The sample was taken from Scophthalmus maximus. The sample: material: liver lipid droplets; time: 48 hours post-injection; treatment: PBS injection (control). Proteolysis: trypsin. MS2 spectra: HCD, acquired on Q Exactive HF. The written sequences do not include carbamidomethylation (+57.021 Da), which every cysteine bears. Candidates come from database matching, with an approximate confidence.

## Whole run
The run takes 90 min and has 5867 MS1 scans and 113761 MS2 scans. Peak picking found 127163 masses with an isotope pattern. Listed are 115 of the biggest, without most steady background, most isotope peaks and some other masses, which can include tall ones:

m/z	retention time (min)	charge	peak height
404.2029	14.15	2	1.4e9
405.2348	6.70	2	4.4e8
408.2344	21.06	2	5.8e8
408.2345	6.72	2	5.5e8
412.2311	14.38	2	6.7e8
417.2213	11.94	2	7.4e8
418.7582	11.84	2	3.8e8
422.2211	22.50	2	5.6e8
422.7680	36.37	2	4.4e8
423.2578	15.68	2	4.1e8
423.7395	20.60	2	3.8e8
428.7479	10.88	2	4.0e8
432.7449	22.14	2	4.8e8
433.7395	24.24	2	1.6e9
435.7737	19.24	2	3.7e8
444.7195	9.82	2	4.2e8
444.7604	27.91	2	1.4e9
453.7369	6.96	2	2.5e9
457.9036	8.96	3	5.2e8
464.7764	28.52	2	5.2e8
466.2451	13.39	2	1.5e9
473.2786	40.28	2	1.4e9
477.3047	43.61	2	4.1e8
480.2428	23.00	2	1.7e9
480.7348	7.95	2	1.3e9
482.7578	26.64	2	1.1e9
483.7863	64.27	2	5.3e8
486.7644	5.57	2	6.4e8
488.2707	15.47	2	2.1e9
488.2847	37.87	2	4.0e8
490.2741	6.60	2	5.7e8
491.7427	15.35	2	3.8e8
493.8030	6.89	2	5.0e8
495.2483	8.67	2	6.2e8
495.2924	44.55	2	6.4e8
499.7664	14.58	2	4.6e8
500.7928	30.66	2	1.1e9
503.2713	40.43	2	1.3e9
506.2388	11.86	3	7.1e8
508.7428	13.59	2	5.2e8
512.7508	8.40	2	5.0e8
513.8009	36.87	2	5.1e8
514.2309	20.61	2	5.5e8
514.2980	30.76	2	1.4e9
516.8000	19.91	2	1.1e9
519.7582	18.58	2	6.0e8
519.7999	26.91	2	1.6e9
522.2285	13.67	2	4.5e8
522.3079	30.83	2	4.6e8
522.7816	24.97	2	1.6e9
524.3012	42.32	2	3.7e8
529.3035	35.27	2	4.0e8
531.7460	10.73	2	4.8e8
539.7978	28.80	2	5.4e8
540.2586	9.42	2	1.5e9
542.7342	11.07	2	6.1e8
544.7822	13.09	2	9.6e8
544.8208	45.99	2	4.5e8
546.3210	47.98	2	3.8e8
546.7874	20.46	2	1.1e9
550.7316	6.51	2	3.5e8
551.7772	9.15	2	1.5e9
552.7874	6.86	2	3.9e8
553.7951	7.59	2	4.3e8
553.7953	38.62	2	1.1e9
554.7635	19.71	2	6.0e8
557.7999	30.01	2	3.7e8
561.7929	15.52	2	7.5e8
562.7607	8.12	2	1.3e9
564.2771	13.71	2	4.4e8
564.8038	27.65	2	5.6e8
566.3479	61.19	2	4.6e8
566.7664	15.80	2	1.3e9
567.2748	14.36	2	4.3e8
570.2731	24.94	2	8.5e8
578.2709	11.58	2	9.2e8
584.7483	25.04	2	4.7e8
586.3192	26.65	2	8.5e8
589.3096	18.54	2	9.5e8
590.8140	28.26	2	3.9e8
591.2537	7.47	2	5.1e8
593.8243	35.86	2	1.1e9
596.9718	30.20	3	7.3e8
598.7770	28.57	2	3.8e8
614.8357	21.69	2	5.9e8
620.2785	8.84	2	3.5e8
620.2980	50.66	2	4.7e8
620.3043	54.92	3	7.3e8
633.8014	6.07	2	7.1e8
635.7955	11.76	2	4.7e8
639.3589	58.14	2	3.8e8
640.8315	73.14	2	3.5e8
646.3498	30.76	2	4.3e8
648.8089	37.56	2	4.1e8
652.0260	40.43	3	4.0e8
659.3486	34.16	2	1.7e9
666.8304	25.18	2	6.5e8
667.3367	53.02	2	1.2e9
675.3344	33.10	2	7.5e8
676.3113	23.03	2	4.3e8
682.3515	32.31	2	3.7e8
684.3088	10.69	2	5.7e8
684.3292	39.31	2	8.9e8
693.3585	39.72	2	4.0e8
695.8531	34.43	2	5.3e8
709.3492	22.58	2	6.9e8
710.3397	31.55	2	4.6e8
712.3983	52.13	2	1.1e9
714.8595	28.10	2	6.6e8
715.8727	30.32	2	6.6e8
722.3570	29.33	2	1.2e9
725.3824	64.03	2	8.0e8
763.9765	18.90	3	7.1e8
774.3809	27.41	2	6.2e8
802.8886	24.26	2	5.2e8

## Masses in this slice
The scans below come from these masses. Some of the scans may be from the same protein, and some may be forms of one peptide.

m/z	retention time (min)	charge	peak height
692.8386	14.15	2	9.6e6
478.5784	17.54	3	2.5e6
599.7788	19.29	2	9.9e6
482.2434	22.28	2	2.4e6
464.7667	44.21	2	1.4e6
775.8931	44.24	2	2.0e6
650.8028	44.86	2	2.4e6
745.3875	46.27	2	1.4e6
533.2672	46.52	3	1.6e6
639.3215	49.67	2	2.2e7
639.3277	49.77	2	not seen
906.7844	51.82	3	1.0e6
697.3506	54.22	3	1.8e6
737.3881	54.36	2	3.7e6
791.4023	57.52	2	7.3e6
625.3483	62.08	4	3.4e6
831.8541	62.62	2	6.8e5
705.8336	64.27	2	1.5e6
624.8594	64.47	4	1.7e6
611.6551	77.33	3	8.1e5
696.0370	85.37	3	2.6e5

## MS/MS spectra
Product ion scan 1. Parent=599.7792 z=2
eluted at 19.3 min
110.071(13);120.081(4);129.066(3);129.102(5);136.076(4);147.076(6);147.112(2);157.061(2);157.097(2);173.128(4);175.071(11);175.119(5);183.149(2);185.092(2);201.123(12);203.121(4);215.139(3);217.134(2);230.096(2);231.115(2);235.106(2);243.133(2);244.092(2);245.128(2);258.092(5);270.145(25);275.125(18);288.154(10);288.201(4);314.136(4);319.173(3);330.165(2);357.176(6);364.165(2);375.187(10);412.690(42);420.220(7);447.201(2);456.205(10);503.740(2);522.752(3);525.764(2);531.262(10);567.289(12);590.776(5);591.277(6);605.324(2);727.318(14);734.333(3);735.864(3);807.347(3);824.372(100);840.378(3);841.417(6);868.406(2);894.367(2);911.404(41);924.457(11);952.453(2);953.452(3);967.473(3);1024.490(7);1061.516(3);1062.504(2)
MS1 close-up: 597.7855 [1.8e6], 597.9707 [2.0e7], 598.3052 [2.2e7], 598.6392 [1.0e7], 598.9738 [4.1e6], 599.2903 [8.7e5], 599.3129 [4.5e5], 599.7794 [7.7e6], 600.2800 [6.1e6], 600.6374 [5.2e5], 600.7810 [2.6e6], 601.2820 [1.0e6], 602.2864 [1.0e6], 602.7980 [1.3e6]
Call: SSLSPCFTSGR [almost certain]
Fragment matches:
824.37: y7
412.69: y7 2+
911.40: y8
270.15: b3-H2O
727.32: y6
567.29: y5
201.12: int SL
175.07: b2
456.21: y8 2+
375.19: b4
288.15: b3
1024.49: y9
420.22: y4
147.08: a2
357.18: b4-H2O
591.28: precursor-H2O 2+ isotope
258.09: int PC
175.12: y1
590.78: precursor-H2O 2+
173.13: int SL-CO
120.08: imm F
319.17: y3
807.35: y7-NH3
447.20: y8-H2O 2+
364.17: y6 2+
230.10: int PC-CO
157.10: int SP-CO
185.09: int SP
157.06: b2-H2O
503.74: y9-H2O 2+

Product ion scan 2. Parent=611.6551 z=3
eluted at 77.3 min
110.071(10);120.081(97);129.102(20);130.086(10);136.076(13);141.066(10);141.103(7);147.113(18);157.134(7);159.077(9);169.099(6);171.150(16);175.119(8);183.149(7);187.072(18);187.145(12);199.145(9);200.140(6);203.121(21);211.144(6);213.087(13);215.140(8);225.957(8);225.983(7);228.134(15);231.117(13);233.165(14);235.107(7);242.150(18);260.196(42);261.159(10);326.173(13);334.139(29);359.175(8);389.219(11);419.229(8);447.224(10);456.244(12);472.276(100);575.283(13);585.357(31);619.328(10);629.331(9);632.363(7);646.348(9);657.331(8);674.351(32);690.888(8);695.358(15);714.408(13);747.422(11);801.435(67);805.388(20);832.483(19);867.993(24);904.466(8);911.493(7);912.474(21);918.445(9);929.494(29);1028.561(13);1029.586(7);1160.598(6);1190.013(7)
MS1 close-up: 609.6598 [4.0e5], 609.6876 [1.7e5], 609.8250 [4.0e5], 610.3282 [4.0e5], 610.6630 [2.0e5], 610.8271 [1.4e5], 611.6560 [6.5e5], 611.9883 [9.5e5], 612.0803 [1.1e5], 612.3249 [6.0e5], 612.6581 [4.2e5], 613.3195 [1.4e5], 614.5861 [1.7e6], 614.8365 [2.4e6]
Call: ADFLQVMVQSEIPDIK [almost certain]
Fragment matches:
472.28: y4
120.08: imm F
801.44: y7
260.20: y2
674.35: b6
585.36: y5
929.49: y8
334.14: b3
912.47: y8-NH3
203.12: int VM-CO
129.10: y1-H2O
805.39: b7
242.15: int LQ
187.07: b2
147.11: y1
228.13: int QV
233.17: int FL-CO
231.12: int VM
1028.56: y9
326.17: int IPD
213.09: int PD
714.41: y6
575.28: b5
456.24: y8-H2O 2+
389.22: int FLQ
447.22: b4
261.16: int FL
130.09: y1-NH3
159.08: a2
657.33: b6-NH3
359.18: int QVM
419.23: a4
904.47: b8
183.15: int IP-CO
211.14: int IP
200.14: int QV-CO

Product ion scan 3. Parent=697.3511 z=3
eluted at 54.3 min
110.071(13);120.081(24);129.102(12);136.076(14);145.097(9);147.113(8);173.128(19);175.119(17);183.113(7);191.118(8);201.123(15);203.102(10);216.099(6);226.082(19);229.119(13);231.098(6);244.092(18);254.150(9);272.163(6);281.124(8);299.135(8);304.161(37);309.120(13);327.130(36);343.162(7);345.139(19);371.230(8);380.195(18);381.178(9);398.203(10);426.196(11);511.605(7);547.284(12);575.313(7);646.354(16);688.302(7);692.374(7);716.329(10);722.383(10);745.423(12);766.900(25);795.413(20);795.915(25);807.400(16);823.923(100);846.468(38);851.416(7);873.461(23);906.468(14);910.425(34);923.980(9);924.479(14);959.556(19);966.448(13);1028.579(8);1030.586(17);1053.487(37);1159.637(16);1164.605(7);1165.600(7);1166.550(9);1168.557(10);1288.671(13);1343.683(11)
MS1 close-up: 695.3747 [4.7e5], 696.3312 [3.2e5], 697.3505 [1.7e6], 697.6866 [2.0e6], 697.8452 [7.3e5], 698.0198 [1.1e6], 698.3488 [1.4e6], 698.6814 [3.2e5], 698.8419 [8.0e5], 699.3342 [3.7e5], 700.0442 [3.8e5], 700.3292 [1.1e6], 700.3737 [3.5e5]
Call: ENTVGGPFEEAITVVKDER [almost certain]
Fragment matches:
823.92: y15 2+
846.47: y7
304.16: y2
327.13: b3-H2O
795.92: y14 2+ isotope
766.90: y13 2+
120.08: imm F
873.46: y16 2+
795.41: y14 2+
345.14: b3
173.13: int TV-CO
959.56: y8
226.08: b2-H2O
244.09: b2
1030.59: y9
175.12: y1
1159.64: y10
646.35: y5
201.12: int TV
924.48: y17 2+ isotope
1288.67: y11
547.28: y4
745.42: y6
426.20: b4-H2O
923.98: y17 2+
183.11: int TV-H2O
216.10: a2
Apparently also in the isolation window: LDISDEFSEAIR [z=2] - b2 229.12, y5 575.31, y6 722.38, y8 966.45, y9 1053.49

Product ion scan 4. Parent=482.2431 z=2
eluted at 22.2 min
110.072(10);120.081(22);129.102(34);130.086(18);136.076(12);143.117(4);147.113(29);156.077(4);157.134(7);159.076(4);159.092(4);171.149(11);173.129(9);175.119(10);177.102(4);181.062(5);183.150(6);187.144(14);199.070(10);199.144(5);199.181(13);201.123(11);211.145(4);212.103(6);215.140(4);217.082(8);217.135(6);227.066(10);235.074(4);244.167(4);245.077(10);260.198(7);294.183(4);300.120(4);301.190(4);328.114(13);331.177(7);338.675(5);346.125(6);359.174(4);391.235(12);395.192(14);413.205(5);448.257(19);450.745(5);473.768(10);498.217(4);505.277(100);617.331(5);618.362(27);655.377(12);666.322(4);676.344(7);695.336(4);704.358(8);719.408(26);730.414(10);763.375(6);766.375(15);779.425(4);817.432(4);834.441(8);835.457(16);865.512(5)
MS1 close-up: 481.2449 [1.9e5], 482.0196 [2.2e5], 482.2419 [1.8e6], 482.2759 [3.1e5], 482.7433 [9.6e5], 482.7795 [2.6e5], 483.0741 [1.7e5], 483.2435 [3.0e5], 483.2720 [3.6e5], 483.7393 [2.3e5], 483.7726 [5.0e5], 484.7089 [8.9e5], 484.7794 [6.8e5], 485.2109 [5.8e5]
Call: EDTLGGPFK [almost certain]
Fragment matches:
505.28: y5
129.10: y1-H2O
147.11: y1
618.36: y6
719.41: y7
120.08: imm F
448.26: y4
130.09: y1-NH3
187.14: int TL-CO
328.11: b3-H2O
391.24: y3
227.07: b2-H2O
245.08: b2
834.44: y8
217.08: a2
212.10: int GGP
346.13: b3
215.14: int TL
498.22: b5-H2O
294.18: y2
359.17: int GGPF

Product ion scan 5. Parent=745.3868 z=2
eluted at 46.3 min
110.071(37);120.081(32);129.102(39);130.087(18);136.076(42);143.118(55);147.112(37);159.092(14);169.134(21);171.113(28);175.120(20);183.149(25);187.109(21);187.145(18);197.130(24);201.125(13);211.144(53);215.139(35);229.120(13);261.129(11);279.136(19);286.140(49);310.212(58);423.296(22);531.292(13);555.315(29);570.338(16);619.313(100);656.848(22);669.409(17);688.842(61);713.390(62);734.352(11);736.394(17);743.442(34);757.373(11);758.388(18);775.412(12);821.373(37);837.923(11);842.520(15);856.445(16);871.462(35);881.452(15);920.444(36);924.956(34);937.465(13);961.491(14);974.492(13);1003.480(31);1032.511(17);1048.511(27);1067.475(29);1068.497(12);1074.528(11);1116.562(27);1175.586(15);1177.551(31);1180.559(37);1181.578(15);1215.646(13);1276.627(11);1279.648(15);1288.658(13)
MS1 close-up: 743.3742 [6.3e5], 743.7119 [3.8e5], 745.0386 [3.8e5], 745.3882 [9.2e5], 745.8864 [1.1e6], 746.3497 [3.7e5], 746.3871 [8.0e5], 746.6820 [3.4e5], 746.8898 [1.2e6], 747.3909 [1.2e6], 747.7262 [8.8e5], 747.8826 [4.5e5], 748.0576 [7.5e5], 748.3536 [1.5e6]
Call: LPVLM[+15.9949]VSDPDM[+15.9949]IK [almost certain]
Fragment matches:
619.31: y5
713.39: precursor-CH4SO 2+
688.84: y12 2+
310.21: b3
211.14: b2
129.10: y1-H2O
821.37: y7
1180.56: y10
147.11: y1
920.44: y8
871.46: b8
1003.48: y9-CH4SO
555.32: y5-CH4SO
1067.48: y9
1116.56: y10-CH4SO
183.15: a2
656.85: y12-CH4SO 2+
423.30: b4
130.09: y1-NH3
736.39: precursor-H2O 2+
669.41: b6
856.45: y8-CH4SO
570.34: b5
1279.65: y11
734.35: y6
757.37: y7-CH4SO

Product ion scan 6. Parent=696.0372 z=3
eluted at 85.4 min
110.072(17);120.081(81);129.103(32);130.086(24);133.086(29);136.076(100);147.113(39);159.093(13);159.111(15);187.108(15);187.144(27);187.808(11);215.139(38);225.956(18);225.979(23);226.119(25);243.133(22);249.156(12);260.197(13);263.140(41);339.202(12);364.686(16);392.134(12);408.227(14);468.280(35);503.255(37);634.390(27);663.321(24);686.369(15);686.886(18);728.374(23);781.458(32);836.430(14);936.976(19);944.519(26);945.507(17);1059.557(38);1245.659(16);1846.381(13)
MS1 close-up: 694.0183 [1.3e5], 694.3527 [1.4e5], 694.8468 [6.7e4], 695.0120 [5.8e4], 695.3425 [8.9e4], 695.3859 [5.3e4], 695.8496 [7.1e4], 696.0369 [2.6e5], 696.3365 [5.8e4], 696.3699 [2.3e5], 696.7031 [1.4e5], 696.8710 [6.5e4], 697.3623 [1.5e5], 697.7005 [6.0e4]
Call: IEIM[+15.9949]PQLSVDYFFNIIK [almost certain]
Fragment matches:
136.08: imm Y
120.08: imm F
147.11: y1
215.14: a2
1059.56: y8
503.26: b4
129.10: y1-H2O
781.46: y6
634.39: y5
187.14: y3 2+
944.52: y7
226.12: int PQ
130.09: y1-NH3
728.37: b6
243.13: b2
1245.66: y10
187.11: int SV
260.20: y2
339.20: int PQL

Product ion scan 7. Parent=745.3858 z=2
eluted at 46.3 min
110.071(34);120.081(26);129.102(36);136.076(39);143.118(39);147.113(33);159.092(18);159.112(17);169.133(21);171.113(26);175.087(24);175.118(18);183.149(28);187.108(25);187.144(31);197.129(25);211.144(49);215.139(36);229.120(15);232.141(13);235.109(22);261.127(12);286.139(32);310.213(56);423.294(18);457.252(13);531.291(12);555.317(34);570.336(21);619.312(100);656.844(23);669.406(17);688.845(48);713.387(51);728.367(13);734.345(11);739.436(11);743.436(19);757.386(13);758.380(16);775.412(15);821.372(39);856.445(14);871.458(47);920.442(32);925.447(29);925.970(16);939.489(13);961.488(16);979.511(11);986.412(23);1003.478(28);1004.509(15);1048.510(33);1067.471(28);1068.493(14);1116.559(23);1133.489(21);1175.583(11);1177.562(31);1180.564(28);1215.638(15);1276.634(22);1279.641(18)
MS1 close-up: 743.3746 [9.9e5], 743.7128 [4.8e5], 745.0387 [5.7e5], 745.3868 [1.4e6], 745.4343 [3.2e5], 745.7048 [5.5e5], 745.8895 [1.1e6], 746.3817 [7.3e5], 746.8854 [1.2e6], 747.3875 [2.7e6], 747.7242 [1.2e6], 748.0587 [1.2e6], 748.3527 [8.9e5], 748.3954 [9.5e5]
The same precursor as scan 5 and at about the same time. Recurring here: that scan's y5, y6, y7, y8, y9, y10, y11 and y12 2+.
Call: LPVLM[+15.9949]VSDPDM[+15.9949]IK [almost certain]
Fragment matches:
619.31: y5
310.21: b3
713.39: precursor-CH4SO 2+
211.14: b2
688.85: y12 2+
871.46: b8
821.37: y7
129.10: y1-H2O
555.32: y5-CH4SO
147.11: y1
920.44: y8
1180.56: y10
1067.47: y9
1003.48: y9-CH4SO
183.15: a2
656.84: y12-CH4SO 2+
1116.56: y10-CH4SO
570.34: b5
423.29: b4
1279.64: y11
669.41: b6
1215.64: y11-CH4SO
856.45: y8-CH4SO
457.25: int PVLM[+15.9949]
734.35: y6

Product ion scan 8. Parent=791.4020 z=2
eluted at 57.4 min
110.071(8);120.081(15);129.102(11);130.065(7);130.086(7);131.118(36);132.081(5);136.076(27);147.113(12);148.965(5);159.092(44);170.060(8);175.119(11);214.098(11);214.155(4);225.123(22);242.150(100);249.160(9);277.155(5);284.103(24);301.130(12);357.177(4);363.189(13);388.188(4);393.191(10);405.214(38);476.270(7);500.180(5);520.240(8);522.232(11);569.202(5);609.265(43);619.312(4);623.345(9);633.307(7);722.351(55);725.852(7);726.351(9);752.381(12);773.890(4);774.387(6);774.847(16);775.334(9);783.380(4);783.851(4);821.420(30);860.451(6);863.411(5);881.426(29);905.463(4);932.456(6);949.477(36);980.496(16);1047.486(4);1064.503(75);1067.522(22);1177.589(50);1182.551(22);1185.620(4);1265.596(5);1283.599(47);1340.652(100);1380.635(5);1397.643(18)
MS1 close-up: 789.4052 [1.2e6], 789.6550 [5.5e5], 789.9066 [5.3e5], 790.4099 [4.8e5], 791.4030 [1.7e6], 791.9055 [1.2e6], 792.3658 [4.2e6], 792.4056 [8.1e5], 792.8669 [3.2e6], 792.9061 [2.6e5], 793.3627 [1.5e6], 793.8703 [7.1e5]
Call: LQYLDQVISESMR [almost certain]
Fragment matches:
1340.65: y11
242.15: b2
1064.50: y9
722.35: y6
1177.59: y10
609.27: y5
405.21: b3
949.48: y8
821.42: y7
136.08: imm Y
225.12: b2-NH3
175.12: y1
522.23: y4
393.19: y3
249.16: int YL-CO
726.35: y12-NH3 2+
520.24: int QYLD
725.85: y12-H2O 2+
860.45: b7
932.46: y8-NH3
277.16: int YL
214.16: a2
357.18: int LDQ
1047.49: y9-NH3
388.19: b3-NH3
Apparently also in the isolation window: WNTDSVEEFLSEK [z=2] - y1 147.11, b2 301.13, y3 363.19, y4 476.27, y6 752.38, y7 881.43, y8 980.50, y9 1067.52, y10 1182.55, y11 1283.60, y12 1397.64

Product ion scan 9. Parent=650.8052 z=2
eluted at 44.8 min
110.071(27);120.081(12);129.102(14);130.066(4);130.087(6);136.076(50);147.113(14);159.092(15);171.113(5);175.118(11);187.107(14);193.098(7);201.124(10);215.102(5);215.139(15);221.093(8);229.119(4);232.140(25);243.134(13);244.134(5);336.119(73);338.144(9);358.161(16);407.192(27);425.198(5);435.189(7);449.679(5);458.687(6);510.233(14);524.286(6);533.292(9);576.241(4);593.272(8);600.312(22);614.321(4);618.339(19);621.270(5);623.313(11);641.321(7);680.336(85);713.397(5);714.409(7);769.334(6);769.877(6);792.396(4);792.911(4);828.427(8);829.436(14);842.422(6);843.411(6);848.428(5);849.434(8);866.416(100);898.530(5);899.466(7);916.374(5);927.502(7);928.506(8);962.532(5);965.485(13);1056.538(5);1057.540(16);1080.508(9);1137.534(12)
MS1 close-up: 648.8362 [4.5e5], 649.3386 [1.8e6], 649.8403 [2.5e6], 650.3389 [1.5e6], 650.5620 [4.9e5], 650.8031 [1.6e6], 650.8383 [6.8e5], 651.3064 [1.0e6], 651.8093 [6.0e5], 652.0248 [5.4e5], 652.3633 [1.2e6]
Call: YGDVWGLYDGR [highly likely]
Fragment matches:
866.42: y7
680.34: y6
336.12: b3
136.08: imm Y
407.19: a4
232.14: y2
159.09: imm W
510.23: y4
187.11: int DV-CO
965.49: y8
1137.53: y10
175.12: y1
623.31: y5
1080.51: y9
221.09: b2
593.27: a5
435.19: b4
193.10: a2
171.11: int GL
621.27: b5
425.20: y7-NH3 2+
215.10: int DV
Apparently also in the isolation window: LEDIDLPPMGAK [z=2] - y1 147.11, b2 243.13, b3 358.16, y7 713.40, y8 828.43, y10 1056.54

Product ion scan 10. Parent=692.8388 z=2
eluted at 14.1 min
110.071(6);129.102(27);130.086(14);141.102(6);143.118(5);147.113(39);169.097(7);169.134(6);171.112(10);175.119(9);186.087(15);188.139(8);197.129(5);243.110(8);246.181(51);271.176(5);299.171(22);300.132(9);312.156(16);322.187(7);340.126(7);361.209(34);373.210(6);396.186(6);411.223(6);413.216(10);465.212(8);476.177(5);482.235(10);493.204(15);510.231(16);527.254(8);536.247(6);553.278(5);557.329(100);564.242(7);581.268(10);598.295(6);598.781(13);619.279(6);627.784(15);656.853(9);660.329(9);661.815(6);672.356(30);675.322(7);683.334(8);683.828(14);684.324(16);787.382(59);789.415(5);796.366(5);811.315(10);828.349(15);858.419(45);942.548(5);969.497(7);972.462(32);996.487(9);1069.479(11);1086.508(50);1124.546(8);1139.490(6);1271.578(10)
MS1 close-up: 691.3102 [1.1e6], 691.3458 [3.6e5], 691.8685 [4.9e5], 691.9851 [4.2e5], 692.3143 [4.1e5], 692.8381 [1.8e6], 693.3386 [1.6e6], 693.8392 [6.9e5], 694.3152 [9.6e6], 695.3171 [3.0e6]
Call: LGQNNADDPVDVK [almost certain]
Fragment matches:
557.33: y5
787.38: y7
246.18: y2
1086.51: y10
858.42: y8
147.11: y1
361.21: y3
972.46: y9
672.36: y6
129.10: y1-H2O
299.17: b3
312.16: int DPV
510.23: b5-NH3
684.32: precursor-NH3 2+
186.09: int GQ
627.78: y12-NH3 2+
828.35: b8
683.83: precursor-H2O 2+
130.09: y1-NH3
598.78: y11-H2O 2+
1069.48: y10-NH3
581.27: b6-NH3
413.22: b4
171.11: b2
811.32: b8-NH3
1271.58: y12
300.13: int GQN
527.25: b5
243.11: int QN
411.22: int PVDV
598.30: b6
1139.49: b11
396.19: b4-NH3
169.13: int PV-CO
271.18: a3
197.13: int PV
143.12: a2

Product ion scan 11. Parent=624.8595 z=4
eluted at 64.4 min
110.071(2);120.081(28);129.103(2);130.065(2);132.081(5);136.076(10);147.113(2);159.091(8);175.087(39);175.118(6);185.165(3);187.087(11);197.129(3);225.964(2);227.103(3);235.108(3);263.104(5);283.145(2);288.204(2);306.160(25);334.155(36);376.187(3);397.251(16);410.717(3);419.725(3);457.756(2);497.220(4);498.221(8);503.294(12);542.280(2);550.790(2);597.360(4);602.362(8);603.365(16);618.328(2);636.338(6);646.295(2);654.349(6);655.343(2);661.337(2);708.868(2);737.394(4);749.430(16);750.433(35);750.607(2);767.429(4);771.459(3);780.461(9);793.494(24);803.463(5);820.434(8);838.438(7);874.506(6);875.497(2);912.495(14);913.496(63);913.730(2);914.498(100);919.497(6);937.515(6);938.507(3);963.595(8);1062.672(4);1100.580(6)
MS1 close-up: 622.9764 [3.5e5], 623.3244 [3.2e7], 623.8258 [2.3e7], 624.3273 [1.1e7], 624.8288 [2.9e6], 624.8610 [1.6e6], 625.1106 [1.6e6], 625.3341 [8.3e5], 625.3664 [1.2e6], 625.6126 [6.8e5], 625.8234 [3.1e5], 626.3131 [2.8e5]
Call: TTQLHGVTVPEGTLVGIPVSLLHK [highly likely]
Fragment matches:
793.49: y7
397.25: y3
780.46: y15 2+
963.60: y9
820.43: b8-H2O
838.44: b8
937.52: b9
919.50: b9-H2O
597.36: y5
767.43: b15 2+
737.39: b7
1062.67: y10
410.72: b8-H2O 2+
419.73: b8 2+
771.46: y15-H2O 2+
661.34: b13 2+
129.10: y1-H2O
708.87: b14-H2O 2+
147.11: y1
110.07: imm H
Apparently also in the isolation window: FWYFVSQLR [z=2] - y1 175.12, y2 288.20, b2 334.16, b3 497.22, y4 503.29, y5 602.36, y6 749.43, y7 912.50

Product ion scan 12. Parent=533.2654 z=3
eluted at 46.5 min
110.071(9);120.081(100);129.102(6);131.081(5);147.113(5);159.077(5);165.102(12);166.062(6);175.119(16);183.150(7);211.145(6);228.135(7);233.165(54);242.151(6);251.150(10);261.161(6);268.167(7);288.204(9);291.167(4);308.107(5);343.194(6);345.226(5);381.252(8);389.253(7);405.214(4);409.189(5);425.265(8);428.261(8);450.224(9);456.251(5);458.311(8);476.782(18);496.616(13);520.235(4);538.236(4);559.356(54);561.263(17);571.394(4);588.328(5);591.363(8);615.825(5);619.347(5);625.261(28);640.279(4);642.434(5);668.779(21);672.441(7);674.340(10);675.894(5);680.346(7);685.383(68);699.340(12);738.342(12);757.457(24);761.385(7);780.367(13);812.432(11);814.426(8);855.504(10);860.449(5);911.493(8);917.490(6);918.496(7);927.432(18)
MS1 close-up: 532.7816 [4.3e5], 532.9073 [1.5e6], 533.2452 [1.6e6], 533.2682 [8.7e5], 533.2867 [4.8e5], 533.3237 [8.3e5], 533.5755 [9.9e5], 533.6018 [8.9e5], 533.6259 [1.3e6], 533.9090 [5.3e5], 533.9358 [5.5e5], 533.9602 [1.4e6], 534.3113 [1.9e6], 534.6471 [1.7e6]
Relative to scan 8, the neutral mass is about 15.98 Da heavier. Recurring here: scan 8's b2, b3, b7 and y1. Moved by the same mass: that scan's y5 to 625.26, y6 to 738.34.
Call: LQYLDQVISESM[+15.9949]R [highly likely]
Fragment matches:
625.26: y5
561.26: y5-CH4SO
175.12: y1
738.34: y6
761.39: b6
242.15: b2
409.19: y3
860.45: b7
405.21: b3
538.24: y4
Apparently also in the isolation window: FCDALLGIR [z=2] - y2 288.20, b2 308.11, y3 345.23, y4 458.31, y5 571.39, y6 642.43, y7 757.46, y8 917.49

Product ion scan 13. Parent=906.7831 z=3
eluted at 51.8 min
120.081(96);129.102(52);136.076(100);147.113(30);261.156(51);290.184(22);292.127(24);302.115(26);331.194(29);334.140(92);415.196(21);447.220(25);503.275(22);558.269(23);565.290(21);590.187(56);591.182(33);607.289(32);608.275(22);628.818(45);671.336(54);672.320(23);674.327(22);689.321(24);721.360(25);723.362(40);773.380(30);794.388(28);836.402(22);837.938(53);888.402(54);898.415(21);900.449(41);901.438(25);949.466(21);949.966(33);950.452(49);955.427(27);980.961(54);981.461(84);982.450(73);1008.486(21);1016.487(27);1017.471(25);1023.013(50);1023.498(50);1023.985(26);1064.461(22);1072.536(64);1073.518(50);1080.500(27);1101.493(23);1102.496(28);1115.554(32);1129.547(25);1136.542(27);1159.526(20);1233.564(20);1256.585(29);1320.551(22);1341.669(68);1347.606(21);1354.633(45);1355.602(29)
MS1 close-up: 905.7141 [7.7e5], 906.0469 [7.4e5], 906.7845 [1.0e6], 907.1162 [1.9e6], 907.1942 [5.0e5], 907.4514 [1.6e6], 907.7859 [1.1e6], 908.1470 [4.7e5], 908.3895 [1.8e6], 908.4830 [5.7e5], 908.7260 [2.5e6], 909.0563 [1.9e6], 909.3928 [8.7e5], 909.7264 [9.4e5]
Compared with scan 2, the neutral mass is about 885.38 Da heavier. The peaks in common include scan 2's b3, b4 and y1.
Call: ADFLQVM[+15.9949]VQSEIPDIKN[+0.9840]GQEQPSK [almost certain]
Fragment matches:
120.08: imm F
334.14: b3
1341.67: y12
1072.54: y19 2+
671.34: y12 2+
888.40: y8
129.10: y1-H2O
1023.01: y18 2+
949.97: y17 2+ isotope
147.11: y1
773.38: y7
331.19: y3
1016.49: y9
1136.54: y20 2+
447.22: b4
565.29: y10 2+
949.47: y17 2+

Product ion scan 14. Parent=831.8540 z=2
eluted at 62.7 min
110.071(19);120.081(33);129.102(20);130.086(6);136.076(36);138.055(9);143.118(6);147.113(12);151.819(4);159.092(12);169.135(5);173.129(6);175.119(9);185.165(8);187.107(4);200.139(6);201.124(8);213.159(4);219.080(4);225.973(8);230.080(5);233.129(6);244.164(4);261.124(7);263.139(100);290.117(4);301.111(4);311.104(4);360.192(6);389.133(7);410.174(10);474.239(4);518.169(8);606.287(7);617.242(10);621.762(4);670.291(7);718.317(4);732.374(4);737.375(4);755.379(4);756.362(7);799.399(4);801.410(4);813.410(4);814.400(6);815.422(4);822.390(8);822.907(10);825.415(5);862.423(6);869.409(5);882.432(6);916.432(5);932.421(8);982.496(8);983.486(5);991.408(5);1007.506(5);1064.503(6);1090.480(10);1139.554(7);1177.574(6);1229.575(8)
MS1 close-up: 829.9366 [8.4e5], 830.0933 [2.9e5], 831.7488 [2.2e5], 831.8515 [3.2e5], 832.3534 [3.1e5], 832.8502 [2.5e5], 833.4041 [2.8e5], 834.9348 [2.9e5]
Call: DSGEEVNPYVYM[+15.9949]PF [almost certain]
Fragment matches:
263.14: y2
136.08: imm Y
120.08: imm F
410.17: y3
617.24: b6
1090.48: b10
518.17: b5
932.42: y7
670.29: int PYVYM[+15.9949]
389.13: b4
360.19: int PYV
991.41: b9
474.24: int VNPY

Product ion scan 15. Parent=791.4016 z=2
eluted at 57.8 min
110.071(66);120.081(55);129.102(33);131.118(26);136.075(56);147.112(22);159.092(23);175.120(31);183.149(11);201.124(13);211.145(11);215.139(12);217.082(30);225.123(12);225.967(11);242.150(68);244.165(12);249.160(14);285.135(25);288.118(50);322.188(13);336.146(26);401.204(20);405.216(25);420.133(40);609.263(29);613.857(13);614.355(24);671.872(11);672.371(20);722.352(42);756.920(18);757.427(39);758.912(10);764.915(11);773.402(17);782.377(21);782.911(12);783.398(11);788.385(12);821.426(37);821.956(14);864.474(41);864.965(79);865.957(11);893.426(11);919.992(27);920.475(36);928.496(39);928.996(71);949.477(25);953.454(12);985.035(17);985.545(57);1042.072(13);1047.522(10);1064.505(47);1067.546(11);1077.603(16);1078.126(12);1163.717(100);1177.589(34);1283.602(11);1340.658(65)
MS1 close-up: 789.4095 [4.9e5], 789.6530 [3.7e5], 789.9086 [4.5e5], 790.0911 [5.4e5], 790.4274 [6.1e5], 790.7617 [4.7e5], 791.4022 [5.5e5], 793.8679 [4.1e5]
The same precursor as scan 8 and at about the same time. Shared peaks include that scan's y1, y5, y6, y7, y8, y9, y10 and y11.
Call: LQYLDQVISESMR [almost certain]
Fragment matches:
242.15: b2
1340.66: y11
136.08: imm Y
1064.51: y9
722.35: y6
821.43: y7
1177.59: y10
175.12: y1
609.26: y5
949.48: y8
405.22: b3
225.12: b2-NH3

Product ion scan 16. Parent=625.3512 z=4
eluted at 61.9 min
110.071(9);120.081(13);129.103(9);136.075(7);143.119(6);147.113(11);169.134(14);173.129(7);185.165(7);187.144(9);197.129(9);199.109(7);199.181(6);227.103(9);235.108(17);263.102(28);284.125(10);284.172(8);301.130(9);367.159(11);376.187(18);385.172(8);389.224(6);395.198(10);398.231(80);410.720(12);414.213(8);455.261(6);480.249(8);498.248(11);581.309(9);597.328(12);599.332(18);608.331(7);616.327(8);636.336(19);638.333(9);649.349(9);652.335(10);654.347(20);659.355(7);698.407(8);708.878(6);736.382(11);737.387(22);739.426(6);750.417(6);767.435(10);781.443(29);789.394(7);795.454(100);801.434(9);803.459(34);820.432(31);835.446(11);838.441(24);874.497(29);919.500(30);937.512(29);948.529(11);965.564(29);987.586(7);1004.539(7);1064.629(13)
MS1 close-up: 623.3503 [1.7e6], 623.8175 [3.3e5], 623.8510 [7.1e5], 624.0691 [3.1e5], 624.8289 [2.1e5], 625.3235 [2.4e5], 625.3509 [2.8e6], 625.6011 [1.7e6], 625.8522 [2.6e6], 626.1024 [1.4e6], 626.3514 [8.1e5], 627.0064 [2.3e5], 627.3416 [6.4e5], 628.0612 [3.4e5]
Call: TTQLHGVTVPEGTLVGIPVAMLHK [almost certain]
Fragment matches:
795.45: y7
398.23: y7 2+
820.43: b8-H2O
919.50: b9-H2O
781.44: y15 2+
937.51: b9
965.56: y9
838.44: b8
737.39: b7
599.33: y5
169.13: int VP-CO
1064.63: y10
597.33: int PEGTLV
410.72: b8-H2O 2+
948.53: y9-NH3
147.11: y1
284.13: int PEG
652.34: b13-H2O 2+
227.10: int PE
110.07: imm H
197.13: int VP
129.10: y1-H2O
649.35: int PVAMLH
581.31: b5
284.17: y2
385.17: int PEGT
698.41: y6
199.11: int PE-CO
708.88: b14-H2O 2+
Apparently also in the isolation window: DFLAGGISAAISK [z=2] - b2 263.10, b3 376.19, y9 803.46, y10 874.50, y11 987.59

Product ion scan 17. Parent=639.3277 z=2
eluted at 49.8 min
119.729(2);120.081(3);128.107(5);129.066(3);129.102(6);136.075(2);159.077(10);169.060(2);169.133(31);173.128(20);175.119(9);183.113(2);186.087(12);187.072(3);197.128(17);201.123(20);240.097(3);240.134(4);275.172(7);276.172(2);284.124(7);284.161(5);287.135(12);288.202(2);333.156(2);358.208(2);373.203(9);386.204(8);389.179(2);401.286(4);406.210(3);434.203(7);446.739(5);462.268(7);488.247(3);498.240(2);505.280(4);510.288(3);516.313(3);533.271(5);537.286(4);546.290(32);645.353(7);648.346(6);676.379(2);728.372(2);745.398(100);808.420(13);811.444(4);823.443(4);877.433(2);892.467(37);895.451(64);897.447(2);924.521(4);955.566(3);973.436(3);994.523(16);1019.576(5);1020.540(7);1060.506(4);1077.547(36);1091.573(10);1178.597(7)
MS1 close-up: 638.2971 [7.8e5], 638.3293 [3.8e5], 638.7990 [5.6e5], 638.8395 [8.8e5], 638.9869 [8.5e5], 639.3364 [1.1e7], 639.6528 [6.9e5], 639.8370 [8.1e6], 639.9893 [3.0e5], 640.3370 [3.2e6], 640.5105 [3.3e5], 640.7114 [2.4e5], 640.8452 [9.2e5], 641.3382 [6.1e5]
Call: DAPVSYEDLLR [highly likely]
Fragment matches:
895.45: y7
546.29: y9 2+
994.52: y8
808.42: y6
1091.57: y9
159.08: a2
175.12: y1
645.35: y5
284.12: b3
284.16: int PVS
537.29: y9-H2O 2+
401.29: y3
187.07: b2
516.31: y4
288.20: y2
169.06: b2-H2O
136.08: imm Y
877.43: y7-H2O
Apparently also in the isolation window: VTGQFPWSSLR [z=2] - b2 201.12, b4 386.20, y4 462.27, b5 533.27, y5 648.35, y6 745.40, y7 892.47, y9 1077.55, y10 1178.60

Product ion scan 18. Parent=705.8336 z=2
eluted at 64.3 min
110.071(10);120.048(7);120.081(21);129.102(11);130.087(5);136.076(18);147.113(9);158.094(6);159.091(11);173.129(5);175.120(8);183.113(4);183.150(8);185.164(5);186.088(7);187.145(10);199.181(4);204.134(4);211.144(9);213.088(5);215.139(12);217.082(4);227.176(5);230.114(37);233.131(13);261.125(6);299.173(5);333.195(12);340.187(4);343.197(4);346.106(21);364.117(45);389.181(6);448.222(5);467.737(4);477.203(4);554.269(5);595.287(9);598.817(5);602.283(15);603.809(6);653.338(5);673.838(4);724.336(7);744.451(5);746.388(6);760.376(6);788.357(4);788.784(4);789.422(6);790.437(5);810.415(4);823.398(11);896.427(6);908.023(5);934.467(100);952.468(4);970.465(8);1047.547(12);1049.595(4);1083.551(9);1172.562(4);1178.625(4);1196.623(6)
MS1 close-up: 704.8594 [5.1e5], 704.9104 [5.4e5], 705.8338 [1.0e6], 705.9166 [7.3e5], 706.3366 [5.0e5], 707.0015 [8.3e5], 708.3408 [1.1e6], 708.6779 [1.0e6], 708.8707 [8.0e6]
Call: DTM[+15.9949]IPLEFDWK [almost certain]
Fragment matches:
934.47: y7
364.12: b3
120.08: imm F
346.11: b3-H2O
602.28: int PLEFD
233.13: int M[+15.9949]I-CO
333.20: y2
1047.55: y8
129.10: y1-H2O
159.09: imm W
211.14: int IP
147.11: y1
595.29: y4
183.15: int IP-CO
724.34: y5
261.13: int M[+15.9949]I
130.09: y1-NH3
448.22: y3
467.74: y7 2+
477.20: b4
217.08: b2
340.19: int PLE
673.84: precursor-CH4SO 2+
788.36: int PLEFDW

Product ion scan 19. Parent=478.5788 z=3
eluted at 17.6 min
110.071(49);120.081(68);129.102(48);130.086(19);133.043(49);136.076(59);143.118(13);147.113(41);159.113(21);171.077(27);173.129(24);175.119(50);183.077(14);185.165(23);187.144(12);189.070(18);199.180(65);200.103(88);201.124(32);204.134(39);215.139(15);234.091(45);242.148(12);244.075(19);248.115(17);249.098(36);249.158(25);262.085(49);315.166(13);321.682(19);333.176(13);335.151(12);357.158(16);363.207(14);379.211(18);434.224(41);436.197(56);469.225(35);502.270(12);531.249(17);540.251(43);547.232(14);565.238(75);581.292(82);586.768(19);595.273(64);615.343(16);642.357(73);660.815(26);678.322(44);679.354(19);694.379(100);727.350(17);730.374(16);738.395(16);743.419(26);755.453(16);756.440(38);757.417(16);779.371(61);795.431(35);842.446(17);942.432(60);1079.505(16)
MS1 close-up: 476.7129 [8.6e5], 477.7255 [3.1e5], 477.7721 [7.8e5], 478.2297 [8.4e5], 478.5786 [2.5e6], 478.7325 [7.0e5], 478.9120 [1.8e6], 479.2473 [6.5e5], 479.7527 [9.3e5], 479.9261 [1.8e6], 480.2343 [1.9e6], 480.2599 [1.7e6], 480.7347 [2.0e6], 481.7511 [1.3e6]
Call: LLQHYTLETCR [almost certain]
Fragment matches:
565.24: y4
199.18: a2
595.27: y9-H2O 2+
779.37: y6
942.43: y7
136.08: imm Y
436.20: y3
175.12: y1
133.04: imm C(cam)
110.07: imm H
678.32: y5
540.25: y8 2+
660.82: y10 2+
379.21: int LQH
531.25: y8-H2O 2+
738.40: b6-H2O
1079.51: y8
547.23: y4-H2O
335.15: y2

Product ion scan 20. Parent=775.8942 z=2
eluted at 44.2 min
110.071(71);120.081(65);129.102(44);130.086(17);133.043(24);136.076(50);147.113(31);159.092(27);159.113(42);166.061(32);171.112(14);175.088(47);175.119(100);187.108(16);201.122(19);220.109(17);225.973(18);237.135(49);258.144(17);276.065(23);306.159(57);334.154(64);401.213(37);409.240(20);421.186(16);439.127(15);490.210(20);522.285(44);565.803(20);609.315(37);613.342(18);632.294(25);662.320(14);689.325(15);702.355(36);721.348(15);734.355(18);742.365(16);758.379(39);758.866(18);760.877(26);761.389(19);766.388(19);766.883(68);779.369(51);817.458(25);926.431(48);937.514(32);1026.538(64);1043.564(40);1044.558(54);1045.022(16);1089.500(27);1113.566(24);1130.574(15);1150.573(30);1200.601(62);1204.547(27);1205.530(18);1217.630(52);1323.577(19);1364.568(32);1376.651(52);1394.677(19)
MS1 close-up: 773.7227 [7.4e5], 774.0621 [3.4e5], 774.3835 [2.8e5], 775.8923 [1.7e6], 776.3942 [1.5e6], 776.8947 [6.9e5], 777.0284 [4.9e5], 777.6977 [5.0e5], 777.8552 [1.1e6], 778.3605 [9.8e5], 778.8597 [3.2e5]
Call: FWSSPELFRPER [almost certain]
Fragment matches:
175.12: y1
766.88: precursor-H2O 2+
120.08: imm F
334.15: b2
1026.54: y8-NH3
1200.60: y10-NH3
306.16: a2
1376.65: b11
1217.63: y10
522.29: y8 2+
1043.56: y8
609.32: y10 2+
401.21: y3
702.36: y11 2+
1150.57: b9
159.09: imm W
817.46: y6
1113.57: y9-NH3
490.21: b4-H2O
409.24: y6 2+
565.80: y9 2+
421.19: b3
1130.57: y9

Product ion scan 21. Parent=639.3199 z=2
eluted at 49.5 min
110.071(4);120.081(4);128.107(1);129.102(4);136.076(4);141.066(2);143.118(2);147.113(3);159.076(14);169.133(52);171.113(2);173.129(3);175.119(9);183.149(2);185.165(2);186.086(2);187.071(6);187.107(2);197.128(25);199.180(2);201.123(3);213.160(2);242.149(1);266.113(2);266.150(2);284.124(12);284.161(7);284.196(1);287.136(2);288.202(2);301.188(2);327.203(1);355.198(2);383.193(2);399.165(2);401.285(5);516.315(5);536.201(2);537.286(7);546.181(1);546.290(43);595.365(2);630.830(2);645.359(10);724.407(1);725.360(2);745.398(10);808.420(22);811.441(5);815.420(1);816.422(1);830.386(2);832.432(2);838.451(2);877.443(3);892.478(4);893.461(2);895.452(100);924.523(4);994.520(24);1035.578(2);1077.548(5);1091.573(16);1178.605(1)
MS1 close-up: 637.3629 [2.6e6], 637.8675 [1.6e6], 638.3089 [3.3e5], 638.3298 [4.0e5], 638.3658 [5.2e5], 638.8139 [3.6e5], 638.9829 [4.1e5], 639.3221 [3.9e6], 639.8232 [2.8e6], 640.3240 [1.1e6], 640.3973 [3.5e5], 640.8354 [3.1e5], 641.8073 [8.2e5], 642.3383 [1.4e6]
The same precursor as scan 17 and at about the same time. The peaks in common include scan 17's y3, y4, y5, y6, y7, y8, y9 and y9 2+.
Call: DAPVSYEDLLR [almost certain]
Fragment matches:
895.45: y7
169.13: int PV-CO
546.29: y9 2+
197.13: int PV
994.52: y8
808.42: y6
1091.57: y9
159.08: a2
284.12: b3
645.36: y5
175.12: y1
537.29: y9-H2O 2+
284.16: int PVS
187.07: b2
401.29: y3
516.32: y4
136.08: imm Y
877.44: y7-H2O
355.20: a4
266.15: int PVS-H2O
288.20: y2
383.19: b4
266.11: b3-H2O
187.11: int VS

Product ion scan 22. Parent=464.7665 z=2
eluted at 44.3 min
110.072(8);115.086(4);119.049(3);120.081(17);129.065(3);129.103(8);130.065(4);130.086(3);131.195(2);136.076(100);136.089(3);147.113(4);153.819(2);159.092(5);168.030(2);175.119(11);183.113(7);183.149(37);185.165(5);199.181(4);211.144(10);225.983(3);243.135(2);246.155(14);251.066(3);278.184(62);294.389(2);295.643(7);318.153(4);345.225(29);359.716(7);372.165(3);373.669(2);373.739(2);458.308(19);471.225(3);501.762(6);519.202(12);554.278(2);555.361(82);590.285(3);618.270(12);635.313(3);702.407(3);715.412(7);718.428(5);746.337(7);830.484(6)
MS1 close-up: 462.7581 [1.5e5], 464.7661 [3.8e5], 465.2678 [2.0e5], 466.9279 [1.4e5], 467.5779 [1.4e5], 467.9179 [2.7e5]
Call: [-17.0265]-QVYPIVAR [almost certain]
Fragment matches:
136.08: imm Y
555.36: y5
278.18: y5 2+
183.15: int PI-CO
345.23: y3
458.31: y4
246.16: y2
175.12: y1
211.14: int PI
183.11: a2
359.72: y6 2+
718.43: y6
471.23: b4

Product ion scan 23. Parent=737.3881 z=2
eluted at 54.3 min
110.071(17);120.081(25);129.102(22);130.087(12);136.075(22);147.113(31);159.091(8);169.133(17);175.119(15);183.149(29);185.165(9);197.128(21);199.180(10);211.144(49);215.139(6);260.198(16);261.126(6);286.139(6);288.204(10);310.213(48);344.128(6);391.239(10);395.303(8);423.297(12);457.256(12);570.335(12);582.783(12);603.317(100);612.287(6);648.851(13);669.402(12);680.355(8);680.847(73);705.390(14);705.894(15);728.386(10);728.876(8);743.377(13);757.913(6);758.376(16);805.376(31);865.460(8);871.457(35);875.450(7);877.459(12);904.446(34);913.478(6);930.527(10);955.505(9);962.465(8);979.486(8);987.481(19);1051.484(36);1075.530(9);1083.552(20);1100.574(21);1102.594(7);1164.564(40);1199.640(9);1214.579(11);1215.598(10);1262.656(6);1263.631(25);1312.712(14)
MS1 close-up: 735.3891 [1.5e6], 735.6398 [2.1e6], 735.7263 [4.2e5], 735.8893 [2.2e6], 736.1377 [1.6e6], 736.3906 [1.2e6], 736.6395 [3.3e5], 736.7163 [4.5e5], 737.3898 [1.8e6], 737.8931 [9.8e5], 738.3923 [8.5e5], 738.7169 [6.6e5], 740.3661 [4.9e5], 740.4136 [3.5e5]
Relative to scan 7, the neutral mass is about 16.00 Da lighter. Recurring here: scan 7's b2, b3, b4, b5, b6, b8 and y1. Moved by the same mass: scan 7's y5 to 603.32, y7 to 805.38, y8 to 904.45, y9 to 1051.48, y10 to 1164.56.
Call: LPVLM[+15.9949]VSDPDMIK [almost certain]
Fragment matches:
603.32: y5
680.85: y12 2+
211.14: b2
310.21: b3
1164.56: y10
1051.48: y9
871.46: b8
904.45: y8
147.11: y1
805.38: y7
183.15: a2
1263.63: y11
129.10: y1-H2O
197.13: int PV
987.48: y9-CH4SO
169.13: int PV-CO
260.20: y2
705.89: precursor-CH4SO 2+ isotope
705.39: precursor-CH4SO 2+
648.85: y12-CH4SO 2+
669.40: b6
570.34: b5
582.78: y10 2+
130.09: y1-NH3
423.30: b4
1214.58: b11
391.24: y3
728.39: precursor-H2O 2+
1199.64: y11-CH4SO
395.30: a4
728.88: precursor-NH3 2+
261.13: int LM[+15.9949]
344.13: int PDM

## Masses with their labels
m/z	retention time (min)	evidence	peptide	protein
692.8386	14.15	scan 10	LGQNNADDPVDVK	unspecific monooxygenase (A0A8D3BDP6)
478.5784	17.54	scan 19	LLQHYTLETCR	unspecific monooxygenase (A0A8D3BDP6)
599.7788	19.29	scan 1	SSLSPCFTSGR	unspecific monooxygenase (A0A8D3BDP6)
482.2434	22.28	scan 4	EDTLGGPFK	a variant or close relative of unspecific monooxygenase (A0A8D3BDP6)
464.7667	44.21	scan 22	[-17.0265]-QVYPIVAR	unspecific monooxygenase (A0A8D3BDP6)
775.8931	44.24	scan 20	FWSSPELFRPER	unspecific monooxygenase (A0A8D3BDP6)
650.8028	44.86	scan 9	YGDVWGLYDGR	a variant or close relative of unspecific monooxygenase (A0A8D3BDP6)
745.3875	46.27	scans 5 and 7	LPVLM[+15.9949]VSDPDM[+15.9949]IK	unspecific monooxygenase (A0A8D3BDP6)
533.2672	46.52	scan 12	LQYLDQVISESM[+15.9949]R	unspecific monooxygenase (A0A8D3BDP6)
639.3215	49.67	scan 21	DAPVSYEDLLR	unspecific monooxygenase (A0A8D3BDP6)
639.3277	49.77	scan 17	DAPVSYEDLLR	unspecific monooxygenase (A0A8D3BDP6)
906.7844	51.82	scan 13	ADFLQVM[+15.9949]VQSEIPDIKN[+0.9840]GQEQPSK	unspecific monooxygenase (A0A8D3BDP6)
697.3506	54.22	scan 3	ENTVGGPFEEAITVVKDER	unspecific monooxygenase (A0A8D3BDP6)
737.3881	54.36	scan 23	LPVLM[+15.9949]VSDPDMIK	unspecific monooxygenase (A0A8D3BDP6)
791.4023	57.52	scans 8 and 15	LQYLDQVISESMR	unspecific monooxygenase (A0A8D3BDP6)
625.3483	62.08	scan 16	TTQLHGVTVPEGTLVGIPVAMLHK	unspecific monooxygenase (A0A8D3BDP6)
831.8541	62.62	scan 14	DSGEEVNPYVYM[+15.9949]PF	unspecific monooxygenase (A0A8D3BDP6)
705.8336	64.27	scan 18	DTM[+15.9949]IPLEFDWK	a variant or close relative of unspecific monooxygenase (A0A8D3BDP6)
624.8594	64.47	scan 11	TTQLHGVTVPEGTLVGIPVSLLHK	a variant or close relative of unspecific monooxygenase (A0A8D3BDP6)
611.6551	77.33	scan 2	ADFLQVMVQSEIPDIK	unspecific monooxygenase (A0A8D3BDP6)
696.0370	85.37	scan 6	IEIM[+15.9949]PQLSVDYFFNIIK	unspecific monooxygenase (A0A8D3BDP6)

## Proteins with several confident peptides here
- Scans 1, 2, 3, 4, 5, 6, 7, 8, 9, 10, 11, 12, 13, 14, 15, 16, 17, 18, 19, 20, 21, 22 and 23: 18 peptides of unspecific monooxygenase (LOC118283391, A0A8D3BDP6) or of its close relatives.